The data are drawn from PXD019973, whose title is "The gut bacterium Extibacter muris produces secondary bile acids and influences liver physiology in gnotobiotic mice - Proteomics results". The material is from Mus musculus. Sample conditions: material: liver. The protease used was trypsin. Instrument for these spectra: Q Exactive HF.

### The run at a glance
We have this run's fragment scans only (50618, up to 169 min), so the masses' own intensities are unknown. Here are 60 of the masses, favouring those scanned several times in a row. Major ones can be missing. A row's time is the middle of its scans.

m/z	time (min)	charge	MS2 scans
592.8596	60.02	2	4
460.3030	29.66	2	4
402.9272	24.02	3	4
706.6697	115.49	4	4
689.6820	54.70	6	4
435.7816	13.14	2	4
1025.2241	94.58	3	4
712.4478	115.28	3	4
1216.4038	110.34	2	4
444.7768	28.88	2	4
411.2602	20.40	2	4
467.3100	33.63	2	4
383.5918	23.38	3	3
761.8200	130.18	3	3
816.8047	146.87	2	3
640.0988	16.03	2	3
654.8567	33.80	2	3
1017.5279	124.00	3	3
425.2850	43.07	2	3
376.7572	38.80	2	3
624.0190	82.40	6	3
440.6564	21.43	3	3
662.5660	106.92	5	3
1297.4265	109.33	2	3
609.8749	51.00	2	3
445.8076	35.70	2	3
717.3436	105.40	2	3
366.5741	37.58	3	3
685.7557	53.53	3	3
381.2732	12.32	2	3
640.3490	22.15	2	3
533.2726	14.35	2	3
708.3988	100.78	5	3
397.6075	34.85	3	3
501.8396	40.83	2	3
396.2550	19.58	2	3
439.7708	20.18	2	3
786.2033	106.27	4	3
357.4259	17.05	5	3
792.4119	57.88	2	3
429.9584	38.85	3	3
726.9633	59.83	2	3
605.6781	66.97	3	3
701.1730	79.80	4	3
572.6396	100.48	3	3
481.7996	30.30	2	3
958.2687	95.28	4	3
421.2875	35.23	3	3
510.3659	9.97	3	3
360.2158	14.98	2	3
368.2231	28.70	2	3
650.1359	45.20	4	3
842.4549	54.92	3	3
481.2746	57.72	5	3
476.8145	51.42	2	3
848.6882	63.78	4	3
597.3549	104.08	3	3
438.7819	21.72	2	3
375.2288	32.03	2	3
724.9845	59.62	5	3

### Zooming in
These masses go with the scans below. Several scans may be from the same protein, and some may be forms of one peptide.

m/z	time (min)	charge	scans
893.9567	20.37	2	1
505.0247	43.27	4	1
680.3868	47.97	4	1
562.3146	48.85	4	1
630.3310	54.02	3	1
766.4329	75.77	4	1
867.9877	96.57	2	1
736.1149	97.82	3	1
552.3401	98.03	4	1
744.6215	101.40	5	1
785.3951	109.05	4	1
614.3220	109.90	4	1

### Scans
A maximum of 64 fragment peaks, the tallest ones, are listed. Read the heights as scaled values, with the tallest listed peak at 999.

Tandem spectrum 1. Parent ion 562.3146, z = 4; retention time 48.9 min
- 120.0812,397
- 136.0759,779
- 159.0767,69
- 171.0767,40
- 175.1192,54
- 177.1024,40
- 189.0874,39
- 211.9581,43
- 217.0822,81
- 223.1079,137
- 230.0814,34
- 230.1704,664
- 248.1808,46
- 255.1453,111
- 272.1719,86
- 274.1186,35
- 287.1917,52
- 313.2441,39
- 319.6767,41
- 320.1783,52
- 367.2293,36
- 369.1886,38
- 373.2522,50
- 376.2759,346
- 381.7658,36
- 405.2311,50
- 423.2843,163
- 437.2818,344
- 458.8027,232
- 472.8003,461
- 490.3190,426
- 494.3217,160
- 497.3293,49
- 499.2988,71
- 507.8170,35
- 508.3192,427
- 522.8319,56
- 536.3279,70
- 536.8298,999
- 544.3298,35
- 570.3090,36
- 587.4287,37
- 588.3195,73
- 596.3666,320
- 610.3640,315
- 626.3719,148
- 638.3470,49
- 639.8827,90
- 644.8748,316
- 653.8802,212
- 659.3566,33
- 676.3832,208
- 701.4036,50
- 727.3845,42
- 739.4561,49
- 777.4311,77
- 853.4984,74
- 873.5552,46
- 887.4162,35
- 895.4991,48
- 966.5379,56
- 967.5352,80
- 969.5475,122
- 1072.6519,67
Call: (tmt)-K(tmt)TGQAAGFSYTDANK(tmt) (99%)
Assignments: immonium F (120.0812) | immonium Y (136.0759) | TG internal (159.0767) | TD-CO internal (189.0874) | TD internal (217.0822) | whole tag (230.1704) | b3++ (373.2522) | y1 (376.2759) | b4++ (437.2818) | b5++ (472.8003) | y2 (490.3190) | b6++ (508.3192) | b7++ (536.8298) | y3-NH3 (544.3298) | b1 (587.4287) | b8++ (610.3640) | b9-H2O++ (644.8748) | b9++ (653.8802) | y4-NH3 (659.3566) | y4 (676.3832) | y5 (777.4311) | b4 (873.5552) | b7 (1072.6519)

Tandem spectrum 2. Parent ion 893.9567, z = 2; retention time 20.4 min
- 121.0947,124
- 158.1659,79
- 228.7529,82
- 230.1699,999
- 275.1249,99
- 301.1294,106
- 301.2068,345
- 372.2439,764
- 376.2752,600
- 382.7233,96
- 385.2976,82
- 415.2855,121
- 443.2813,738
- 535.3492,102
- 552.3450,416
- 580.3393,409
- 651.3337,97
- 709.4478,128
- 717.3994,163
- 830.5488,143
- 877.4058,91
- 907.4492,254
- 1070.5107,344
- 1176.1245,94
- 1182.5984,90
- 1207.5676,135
Call: (tmt)-AAAHHYGAQC(cam)DK(tmt) (99%)
Assignments: whole tag (230.1699) | HH internal (275.1249) | HY internal (301.1294) | b1 (301.2068) | b2 (372.2439) | y1 (376.2752) | a3 (415.2855) | b3 (443.2813) | a4 (552.3450) | b4 (580.3393) | y3 (651.3337) | b5 (717.3994) | y6 (907.4492) | y7 (1070.5107) | y8 (1207.5676)

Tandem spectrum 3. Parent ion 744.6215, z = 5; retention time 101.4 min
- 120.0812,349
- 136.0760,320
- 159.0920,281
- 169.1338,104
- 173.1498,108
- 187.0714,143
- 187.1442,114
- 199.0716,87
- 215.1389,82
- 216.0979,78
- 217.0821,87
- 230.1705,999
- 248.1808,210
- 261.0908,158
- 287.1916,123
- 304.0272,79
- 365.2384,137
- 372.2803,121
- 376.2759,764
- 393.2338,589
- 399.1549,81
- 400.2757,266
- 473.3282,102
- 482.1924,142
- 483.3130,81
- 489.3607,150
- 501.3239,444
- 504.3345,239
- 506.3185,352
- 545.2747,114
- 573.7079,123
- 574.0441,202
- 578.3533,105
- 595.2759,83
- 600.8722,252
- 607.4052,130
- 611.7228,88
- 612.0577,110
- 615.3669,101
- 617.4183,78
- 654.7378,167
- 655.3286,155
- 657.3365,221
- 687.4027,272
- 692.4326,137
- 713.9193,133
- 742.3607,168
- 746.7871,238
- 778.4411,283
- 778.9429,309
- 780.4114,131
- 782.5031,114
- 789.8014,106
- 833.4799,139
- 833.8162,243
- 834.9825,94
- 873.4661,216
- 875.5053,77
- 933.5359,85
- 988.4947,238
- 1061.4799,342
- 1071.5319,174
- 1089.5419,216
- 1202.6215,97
Call: (tmt)-GITWGEDTLMEYLENPK(tmt)K(tmt)YIP(ox)GTK(tmt) isolated at M+3 (70%) or (tmt)-GITWGEDTLM(ox)EYLENPK(tmt)K(tmt)YIPGTK(tmt) isolated at M+3 (15%)
The site of the modification is ambiguous.
Assignments, assuming the first: immonium Y (136.0760) | immonium W (159.0920) | whole tag (230.1705) | b1 (287.1916) | a2 (372.2803) | y1 (376.2759) | b2 (400.2757) | a3 (473.3282) | b3-H2O (483.3130) | b3 (501.3239) | b4 (687.4027) | b6 (873.4661) | b7 (988.4947) | b8-H2O (1071.5319) | b8 (1089.5419) | b9 (1202.6215)

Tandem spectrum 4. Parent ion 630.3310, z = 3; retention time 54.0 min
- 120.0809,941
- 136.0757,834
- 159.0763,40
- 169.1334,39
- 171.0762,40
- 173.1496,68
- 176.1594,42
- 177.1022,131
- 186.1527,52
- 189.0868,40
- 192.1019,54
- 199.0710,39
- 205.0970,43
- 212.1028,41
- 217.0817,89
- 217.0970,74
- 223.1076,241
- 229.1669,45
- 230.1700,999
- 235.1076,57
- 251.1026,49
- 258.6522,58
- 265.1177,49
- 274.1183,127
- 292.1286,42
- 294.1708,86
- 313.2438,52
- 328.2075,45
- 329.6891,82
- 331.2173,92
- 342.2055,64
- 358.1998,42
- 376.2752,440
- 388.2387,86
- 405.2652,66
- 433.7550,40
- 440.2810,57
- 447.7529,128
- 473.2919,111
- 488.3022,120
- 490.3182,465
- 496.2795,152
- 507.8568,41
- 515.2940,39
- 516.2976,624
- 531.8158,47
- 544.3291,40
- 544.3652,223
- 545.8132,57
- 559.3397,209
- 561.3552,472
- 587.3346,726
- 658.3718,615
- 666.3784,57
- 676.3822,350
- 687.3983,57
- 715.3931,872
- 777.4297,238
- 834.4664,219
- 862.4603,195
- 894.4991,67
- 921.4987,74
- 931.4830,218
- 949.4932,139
Compared with scan 1, this peptide measures about 357.26 Da lighter. The peaks in common include that scan's y1, y2, y4 and y5. Moved by the same mass: that scan's b4 to 516.2976 (b3 here), b7 to 715.3931 (b6 here).
Call: (tmt)-TGQAAGFSYTDANK(tmt) (99%)
Assignments: immonium F (120.0809) | immonium Y (136.0757) | GF-CO internal (177.1022) | TD-CO internal (189.0868) | TD-H2O internal (199.0710) | GF internal (205.0970) | TD internal (217.0817) | FS-H2O internal (217.0970) | SY-CO internal (223.1076) | whole tag (230.1700) | FS internal (235.1076) | SY internal (251.1026) | YT internal (265.1177) | GFS-H2O internal (274.1183) | GFS internal (292.1286) | y4-H2O++ (329.6891) | b1 (331.2173) | y1 (376.2752) | b2 (388.2387) | y2-NH3 (473.2919) | a3 (488.3022) | y2 (490.3182) | b3 (516.2976) | y3-NH3 (544.3291) | a4 (559.3397) | y3 (561.3552) | b4 (587.3346) | b5 (658.3718) | y4 (676.3822) | a6 (687.3983) | b6 (715.3931) | y5 (777.4297) | a7 (834.4664) | b7 (862.4603) | a8 (921.4987) | b8-H2O (931.4830) | b8 (949.4932)

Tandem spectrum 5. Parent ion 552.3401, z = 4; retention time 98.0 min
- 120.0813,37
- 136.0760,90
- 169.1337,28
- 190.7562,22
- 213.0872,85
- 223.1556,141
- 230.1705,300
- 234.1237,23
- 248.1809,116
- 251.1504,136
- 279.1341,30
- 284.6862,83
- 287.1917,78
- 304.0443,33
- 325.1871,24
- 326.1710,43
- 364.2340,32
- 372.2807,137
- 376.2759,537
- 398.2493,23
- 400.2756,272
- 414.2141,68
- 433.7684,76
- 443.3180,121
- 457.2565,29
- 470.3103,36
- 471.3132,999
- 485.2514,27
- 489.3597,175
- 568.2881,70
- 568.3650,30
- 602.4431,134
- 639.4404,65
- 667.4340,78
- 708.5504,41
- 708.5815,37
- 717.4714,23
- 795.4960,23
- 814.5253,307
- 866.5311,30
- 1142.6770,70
Call: (tmt)-GLAPVQAYLHIPDIIK(tmt) (99%)
Assignments: immonium Y (136.0760) | PD internal (213.0872) | LH-CO internal (223.1556) | whole tag (230.1705) | LH internal (251.1504) | b1 (287.1917) | PVQ internal (325.1871) | IPD internal (326.1710) | LHI internal (364.2340) | a2 (372.2807) | y1 (376.2759) | b2 (400.2756) | YLH internal (414.2141) | a3 (443.3180) | b3 (471.3132) | AYLH internal (485.2514) | y2 (489.3597) | b4 (568.3650) | y3 (602.4431) | a5 (639.4404) | b5 (667.4340) | y4 (717.4714) | b6 (795.4960) | y5 (814.5253) | b7 (866.5311) | b9 (1142.6770)

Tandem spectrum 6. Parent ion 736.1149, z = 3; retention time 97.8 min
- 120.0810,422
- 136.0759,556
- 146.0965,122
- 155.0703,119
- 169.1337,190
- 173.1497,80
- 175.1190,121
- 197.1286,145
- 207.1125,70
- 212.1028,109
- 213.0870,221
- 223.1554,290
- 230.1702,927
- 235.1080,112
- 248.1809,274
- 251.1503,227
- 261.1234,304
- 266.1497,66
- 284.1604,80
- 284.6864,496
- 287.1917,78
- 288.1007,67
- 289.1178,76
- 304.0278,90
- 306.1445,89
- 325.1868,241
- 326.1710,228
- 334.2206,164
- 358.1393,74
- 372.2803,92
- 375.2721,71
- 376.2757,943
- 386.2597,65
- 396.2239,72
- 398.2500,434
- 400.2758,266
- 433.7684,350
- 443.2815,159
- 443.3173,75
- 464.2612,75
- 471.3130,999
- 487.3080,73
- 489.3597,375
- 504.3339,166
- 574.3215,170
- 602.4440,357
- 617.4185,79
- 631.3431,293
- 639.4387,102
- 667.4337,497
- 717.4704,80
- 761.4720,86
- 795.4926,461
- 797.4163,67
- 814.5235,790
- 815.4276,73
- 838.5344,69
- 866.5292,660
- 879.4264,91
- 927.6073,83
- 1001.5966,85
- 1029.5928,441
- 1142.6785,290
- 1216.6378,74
The same neutral mass as scan 5, at another charge and at about the same time. Recurring here: that scan's b6, b7, b9, y1, y2, y3, y4 and y5.
Call: (tmt)-GLAPVQAYLHIPDIIK(tmt) (99%)
Assignments: immonium Y (136.0759) | PV-CO internal (169.1337) | PV internal (197.1286) | AY-CO internal (207.1125) | PD internal (213.0870) | LH-CO internal (223.1554) | whole tag (230.1702) | AY internal (235.1080) | LH internal (251.1503) | b1 (287.1917) | PVQ internal (325.1868) | IPD internal (326.1710) | a2 (372.2803) | y1 (376.2757) | APVQ internal (396.2239) | b2 (400.2758) | a3 (443.3173) | b3 (471.3130) | y2 (489.3597) | y3 (602.4440) | a5 (639.4387) | b5 (667.4337) | y4 (717.4704) | b6 (795.4926) | y5 (814.5235) | a7 (838.5344) | b7 (866.5292) | y6 (927.6073) | a8 (1001.5966) | b8 (1029.5928) | b9 (1142.6785)

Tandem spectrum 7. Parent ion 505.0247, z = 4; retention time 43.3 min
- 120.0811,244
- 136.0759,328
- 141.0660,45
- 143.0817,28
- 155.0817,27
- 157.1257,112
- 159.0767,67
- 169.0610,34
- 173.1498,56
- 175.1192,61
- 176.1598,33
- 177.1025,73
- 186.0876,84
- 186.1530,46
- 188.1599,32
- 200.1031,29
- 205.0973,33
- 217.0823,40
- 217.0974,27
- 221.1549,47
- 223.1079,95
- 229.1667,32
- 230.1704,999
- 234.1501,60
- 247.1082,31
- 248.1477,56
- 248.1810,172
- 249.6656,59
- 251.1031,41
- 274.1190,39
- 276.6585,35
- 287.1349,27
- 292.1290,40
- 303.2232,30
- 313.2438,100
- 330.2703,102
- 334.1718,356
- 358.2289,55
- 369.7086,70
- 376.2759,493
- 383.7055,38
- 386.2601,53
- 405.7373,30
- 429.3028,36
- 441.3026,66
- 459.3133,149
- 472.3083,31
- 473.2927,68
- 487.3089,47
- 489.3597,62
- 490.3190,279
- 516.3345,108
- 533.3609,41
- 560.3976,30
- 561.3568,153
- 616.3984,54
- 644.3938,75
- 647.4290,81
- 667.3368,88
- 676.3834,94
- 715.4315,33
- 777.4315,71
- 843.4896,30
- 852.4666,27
Relative to scan 1, this peptide measures about 229.16 Da lighter. The peaks in common include scan 1's y1, y2, y4 and y5. Shifted by that mass: scan 1's b4 to 644.3938, b7 to 843.4896.
Call: K(tmt)TGQAAGFSYTDANK(tmt) (80%) or (tmt)-KTGQAAGFSYTDANK(tmt) (15%)
The site of the modification is ambiguous.
Assignments, assuming the first: immonium F (120.0811) | immonium Y (136.0759) | AAG internal (200.1031) | b2-H2O++ (221.1549) | whole tag (230.1704) | b3-H2O++ (249.6656) | GFS-H2O internal (274.1190) | TGQ internal (287.1349) | GFS internal (292.1290) | a1 (330.2703) | y1 (376.2759) | b2-H2O (441.3026) | b2 (459.3133) | y2-H2O (472.3083) | y2-NH3 (473.2927) | y2 (490.3190) | b3 (516.3345) | y3 (561.3568) | a4 (616.3984) | b4 (644.3938) | y4 (676.3834) | b5 (715.4315) | y5 (777.4315) | b7 (843.4896)

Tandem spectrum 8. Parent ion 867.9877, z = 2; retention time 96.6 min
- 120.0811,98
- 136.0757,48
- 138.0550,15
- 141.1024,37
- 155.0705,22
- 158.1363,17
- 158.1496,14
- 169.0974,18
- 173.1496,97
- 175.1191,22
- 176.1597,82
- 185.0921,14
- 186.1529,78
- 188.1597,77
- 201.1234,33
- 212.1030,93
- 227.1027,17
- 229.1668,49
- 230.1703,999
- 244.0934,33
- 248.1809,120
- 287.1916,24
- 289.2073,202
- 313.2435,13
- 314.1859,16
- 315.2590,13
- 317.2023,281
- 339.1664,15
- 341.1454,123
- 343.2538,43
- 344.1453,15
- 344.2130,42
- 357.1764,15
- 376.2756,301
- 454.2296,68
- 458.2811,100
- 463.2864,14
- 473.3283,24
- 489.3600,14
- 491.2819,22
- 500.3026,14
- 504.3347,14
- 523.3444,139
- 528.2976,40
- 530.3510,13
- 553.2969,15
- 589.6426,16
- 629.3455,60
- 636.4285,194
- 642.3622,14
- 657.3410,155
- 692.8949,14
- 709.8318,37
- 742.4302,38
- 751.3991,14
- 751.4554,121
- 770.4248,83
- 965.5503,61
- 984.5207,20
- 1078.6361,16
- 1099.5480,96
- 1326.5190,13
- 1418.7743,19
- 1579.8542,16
Call: (tmt)-SPNELVDDLFK(tmt) (99%)
Assignments: immonium F (120.0811) | PN internal (212.1030) | whole tag (230.1703) | NE internal (244.0934) | a1 (289.2073) | b1 (317.2023) | NEL-H2O internal (339.1664) | PNE internal (341.1454) | DDL internal (344.1453) | NEL internal (357.1764) | y1 (376.2756) | PNEL internal (454.2296) | a3 (500.3026) | y2 (523.3444) | b3 (528.2976) | PNELV internal (553.2969) | a4 (629.3455) | y3 (636.4285) | b4 (657.3410) | a5 (742.4302) | y4 (751.4554) | b5 (770.4248) | y6 (965.5503) | b7 (984.5207) | y7 (1078.6361) | b8 (1099.5480) | y10 (1418.7743)

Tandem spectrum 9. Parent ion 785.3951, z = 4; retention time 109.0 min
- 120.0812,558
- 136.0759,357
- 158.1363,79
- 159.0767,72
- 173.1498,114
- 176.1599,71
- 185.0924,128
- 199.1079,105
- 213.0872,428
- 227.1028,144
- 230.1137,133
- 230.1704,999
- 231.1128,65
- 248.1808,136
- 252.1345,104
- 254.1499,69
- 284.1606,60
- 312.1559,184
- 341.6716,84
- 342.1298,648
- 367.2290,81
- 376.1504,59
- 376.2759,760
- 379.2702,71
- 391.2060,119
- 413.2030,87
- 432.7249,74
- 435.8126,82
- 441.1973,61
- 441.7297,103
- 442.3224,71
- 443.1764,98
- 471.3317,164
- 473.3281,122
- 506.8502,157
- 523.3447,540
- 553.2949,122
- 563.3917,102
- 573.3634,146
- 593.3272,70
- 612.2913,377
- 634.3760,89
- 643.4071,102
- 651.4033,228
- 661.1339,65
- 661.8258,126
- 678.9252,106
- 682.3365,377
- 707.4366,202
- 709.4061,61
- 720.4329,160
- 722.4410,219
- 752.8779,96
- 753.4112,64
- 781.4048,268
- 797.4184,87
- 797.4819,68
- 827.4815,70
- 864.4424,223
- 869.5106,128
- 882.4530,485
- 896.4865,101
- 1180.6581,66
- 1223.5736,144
Call: (tmt)-HGEEVTPEDVLSAAMYPDVFAQFK(tmt) (90%)
Assignments: immonium F (120.0812) | immonium Y (136.0759) | SA internal (159.0767) | PD-CO internal (185.0924) | TP internal (199.1079) | PD internal (213.0872) | PE internal (227.1028) | SAA internal (230.1137) | whole tag (230.1704) | PDV internal (312.1559) | b4++ (341.6716) | PED internal (342.1298) | b1 (367.2290) | YPD internal (376.1504) | y1 (376.2759) | b5++ (391.2060) | b6-H2O++ (432.7249) | PEDV internal (441.1973) | b6++ (441.7297) | TPED internal (443.1764) | y2 (523.3447) | b3 (553.2949) | b9++ (612.2913) | y3-NH3 (634.3760) | y3 (651.4033) | b10++ (661.8258) | b4 (682.3365) | y4 (722.4410) | b12-H2O++ (752.8779) | a5 (753.4112) | b5 (781.4048) | b6-H2O (864.4424) | y5 (869.5106) | b6 (882.4530) | y8 (1180.6581) | b9 (1223.5736)

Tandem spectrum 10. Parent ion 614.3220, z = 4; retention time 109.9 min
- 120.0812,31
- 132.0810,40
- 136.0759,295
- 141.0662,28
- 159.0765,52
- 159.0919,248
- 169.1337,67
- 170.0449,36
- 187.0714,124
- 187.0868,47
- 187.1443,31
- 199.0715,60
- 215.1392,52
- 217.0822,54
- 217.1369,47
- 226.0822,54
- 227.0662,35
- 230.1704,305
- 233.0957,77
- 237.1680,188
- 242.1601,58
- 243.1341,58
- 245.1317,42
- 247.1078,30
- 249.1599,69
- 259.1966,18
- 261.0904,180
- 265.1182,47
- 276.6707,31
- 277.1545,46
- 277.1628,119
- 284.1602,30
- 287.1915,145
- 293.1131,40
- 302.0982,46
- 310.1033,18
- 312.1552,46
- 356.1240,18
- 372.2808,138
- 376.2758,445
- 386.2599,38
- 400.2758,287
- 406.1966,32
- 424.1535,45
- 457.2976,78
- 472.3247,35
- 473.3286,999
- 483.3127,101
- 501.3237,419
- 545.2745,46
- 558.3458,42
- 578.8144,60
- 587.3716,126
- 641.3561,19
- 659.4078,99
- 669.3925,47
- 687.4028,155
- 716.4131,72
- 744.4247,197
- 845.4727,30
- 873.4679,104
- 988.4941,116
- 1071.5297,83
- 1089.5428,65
Call: (tmt)-GITWGEDTLMEYLENPK(tmt) (99%)
Assignments: immonium Y (136.0759) | GE-CO internal (159.0765) | immonium W (159.0919) | GE internal (187.0714) | IT-CO internal (187.1443) | DT-H2O internal (199.0715) | IT internal (215.1392) | DT internal (217.0822) | LM-CO internal (217.1369) | whole tag (230.1704) | ME-CO internal (233.0957) | y2++ (237.1680) | LE internal (243.1341) | LM internal (245.1317) | YL-CO internal (249.1599) | a1 (259.1966) | ME internal (261.0904) | EY-CO internal (265.1182) | YL internal (277.1545) | b1 (287.1915) | EY internal (293.1131) | GED internal (302.0982) | a2 (372.2808) | y1 (376.2758) | b2 (400.2758) | EYL internal (406.1966) | MEY internal (424.1535) | y2 (473.3286) | b3-H2O (483.3127) | b3 (501.3237) | y3 (587.3716) | a4 (659.4078) | b4-H2O (669.3925) | b4 (687.4028) | y4 (716.4131) | b5 (744.4247) | a6 (845.4727) | b6 (873.4679) | b7 (988.4941) | b8-H2O (1071.5297) | b8 (1089.5428)

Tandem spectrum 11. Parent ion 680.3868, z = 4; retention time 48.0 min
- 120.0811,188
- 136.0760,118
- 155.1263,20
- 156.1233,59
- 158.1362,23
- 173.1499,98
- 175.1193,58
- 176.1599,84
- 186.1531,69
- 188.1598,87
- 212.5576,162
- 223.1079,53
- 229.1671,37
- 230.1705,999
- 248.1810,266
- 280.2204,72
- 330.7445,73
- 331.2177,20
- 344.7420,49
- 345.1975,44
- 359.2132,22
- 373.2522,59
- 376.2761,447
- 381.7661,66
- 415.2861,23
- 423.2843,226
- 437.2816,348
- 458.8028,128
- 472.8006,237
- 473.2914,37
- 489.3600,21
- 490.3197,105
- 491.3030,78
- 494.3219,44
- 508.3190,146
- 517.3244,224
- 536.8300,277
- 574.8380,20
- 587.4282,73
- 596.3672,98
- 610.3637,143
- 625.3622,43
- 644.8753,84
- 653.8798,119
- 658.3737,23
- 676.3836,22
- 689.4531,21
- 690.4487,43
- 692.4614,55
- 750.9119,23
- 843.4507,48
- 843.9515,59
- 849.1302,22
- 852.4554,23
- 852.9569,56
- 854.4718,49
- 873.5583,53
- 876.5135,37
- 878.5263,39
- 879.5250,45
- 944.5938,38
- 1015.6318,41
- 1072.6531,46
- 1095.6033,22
Compared with scan 1, this peptide measures about 472.29 Da heavier. Shared peaks include scan 1's b4++, b5++, b6++, b7, b7++, b8++, b9++ and y1.
Call: (tmt)-K(tmt)TGQAAGFSYTDANK(tmt)N(deam)K(tmt) (90%) or (tmt)-K(tmt)TGQAAGFSYTDAN(deam)K(tmt)NK(tmt) (5%)
The site of the modification is ambiguous.
Assignments, assuming the first: immonium F (120.0811) | immonium Y (136.0760) | whole tag (230.1705) | b2++ (344.7420) | b3++ (373.2522) | y1 (376.2761) | b4++ (437.2816) | b5++ (472.8006) | y4-NH3++ (473.2914) | y2 (491.3030) | b6++ (508.3190) | y5++ (517.3244) | b7++ (536.8300) | y6++ (574.8380) | b1 (587.4282) | b8++ (610.3637) | y7++ (625.3622) | b9-H2O++ (644.8753) | b9++ (653.8798) | DANK(tmt) internal (658.3737) | b12++ (843.4507) | b12++ isotope (843.9515) | y11++ (852.4554) | b4 (873.5583) | b5 (944.5938) | b6 (1015.6318) | b7 (1072.6531)

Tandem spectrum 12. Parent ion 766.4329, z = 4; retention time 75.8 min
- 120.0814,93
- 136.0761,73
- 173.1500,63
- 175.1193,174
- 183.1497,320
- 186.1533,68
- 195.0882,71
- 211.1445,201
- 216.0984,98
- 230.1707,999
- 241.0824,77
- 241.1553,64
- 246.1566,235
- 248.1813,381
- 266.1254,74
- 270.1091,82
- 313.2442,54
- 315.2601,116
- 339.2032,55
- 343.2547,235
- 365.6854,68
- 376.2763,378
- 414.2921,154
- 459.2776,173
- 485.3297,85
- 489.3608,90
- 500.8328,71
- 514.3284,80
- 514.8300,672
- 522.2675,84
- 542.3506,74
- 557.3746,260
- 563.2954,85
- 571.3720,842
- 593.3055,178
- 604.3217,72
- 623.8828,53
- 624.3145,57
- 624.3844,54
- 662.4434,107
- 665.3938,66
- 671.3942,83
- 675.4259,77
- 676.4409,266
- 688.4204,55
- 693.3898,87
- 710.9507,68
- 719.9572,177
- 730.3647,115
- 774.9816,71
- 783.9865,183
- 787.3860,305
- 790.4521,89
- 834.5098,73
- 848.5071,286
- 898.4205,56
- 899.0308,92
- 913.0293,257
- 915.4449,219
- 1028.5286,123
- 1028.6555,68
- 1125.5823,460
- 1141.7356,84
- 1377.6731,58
Call: (tmt)-IAAGEK(tmt)IPLSQEEIPLQGHAFEAR (99%)
Assignments: immonium F (120.0814) | y1 (175.1193) | IP-CO internal (183.1497) | GH internal (195.0882) | IP internal (211.1445) | SQ internal (216.0984) | whole tag (230.1707) | y2 (246.1566) | GHA internal (266.1254) | a1 (315.2601) | PLQ internal (339.2032) | b1 (343.2547) | y6++ (365.6854) | b2 (414.2921) | b3 (485.3297) | b6++ (514.8300) | y4 (522.2675) | b4 (542.3506) | y10++ (563.2954) | b7++ (571.3720) | y5 (593.3055) | PLQGHA internal (604.3217) | b5 (671.3942) | b9++ (676.4409) | b10-H2O++ (710.9507) | b10++ (719.9572) | y6 (730.3647) | b11-H2O++ (774.9816) | b11++ (783.9865) | y7 (787.3860) | b12++ (848.5071) | y8-NH3 (898.4205) | b13++ (913.0293) | y8 (915.4449) | y9 (1028.5286) | b6 (1028.6555) | y10 (1125.5823) | b7 (1141.7356)

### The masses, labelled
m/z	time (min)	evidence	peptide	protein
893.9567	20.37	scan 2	(tmt)-AAAHHYGAQC(cam)DK(tmt)	Ndufa8
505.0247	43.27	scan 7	K(tmt)TGQAAGFSYTDANK(tmt) (site uncertain)	Cycs
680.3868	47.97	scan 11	(tmt)-K(tmt)TGQAAGFSYTDANK(tmt)N(deam)K(tmt) (site uncertain)	Cycs
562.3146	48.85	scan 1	(tmt)-K(tmt)TGQAAGFSYTDANK(tmt)	Cycs
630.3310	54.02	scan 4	(tmt)-TGQAAGFSYTDANK(tmt)	Cycs
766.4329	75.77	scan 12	(tmt)-IAAGEK(tmt)IPLSQEEIPLQGHAFEAR	Mccc1
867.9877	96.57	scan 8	(tmt)-SPNELVDDLFK(tmt)	Nsfl1c
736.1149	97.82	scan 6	(tmt)-GLAPVQAYLHIPDIIK(tmt)	Pc
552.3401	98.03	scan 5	(tmt)-GLAPVQAYLHIPDIIK(tmt)	Pc
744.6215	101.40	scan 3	(tmt)-GITWGEDTLMEYLENPK(tmt)K(tmt)YIP(ox)GTK(tmt) isolated at M+3 (site uncertain)	Cycs
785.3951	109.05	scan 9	(tmt)-HGEEVTPEDVLSAAMYPDVFAQFK(tmt)	Pc
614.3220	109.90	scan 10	(tmt)-GITWGEDTLMEYLENPK(tmt)	Cycs

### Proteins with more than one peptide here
- Scans 1, 3, 4, 7, 10 and 11: 5 peptides of Cytochrome c, somatic (Cycs, P62897). These scans cover residues 40-80 of its 105 residues.
- Scans 5, 6 and 9: 2 peptides of Pyruvate carboxylase, mitochondrial (Pc, Q05920). These scans cover residues 89-104 and 998-1021 of its 1178 residues.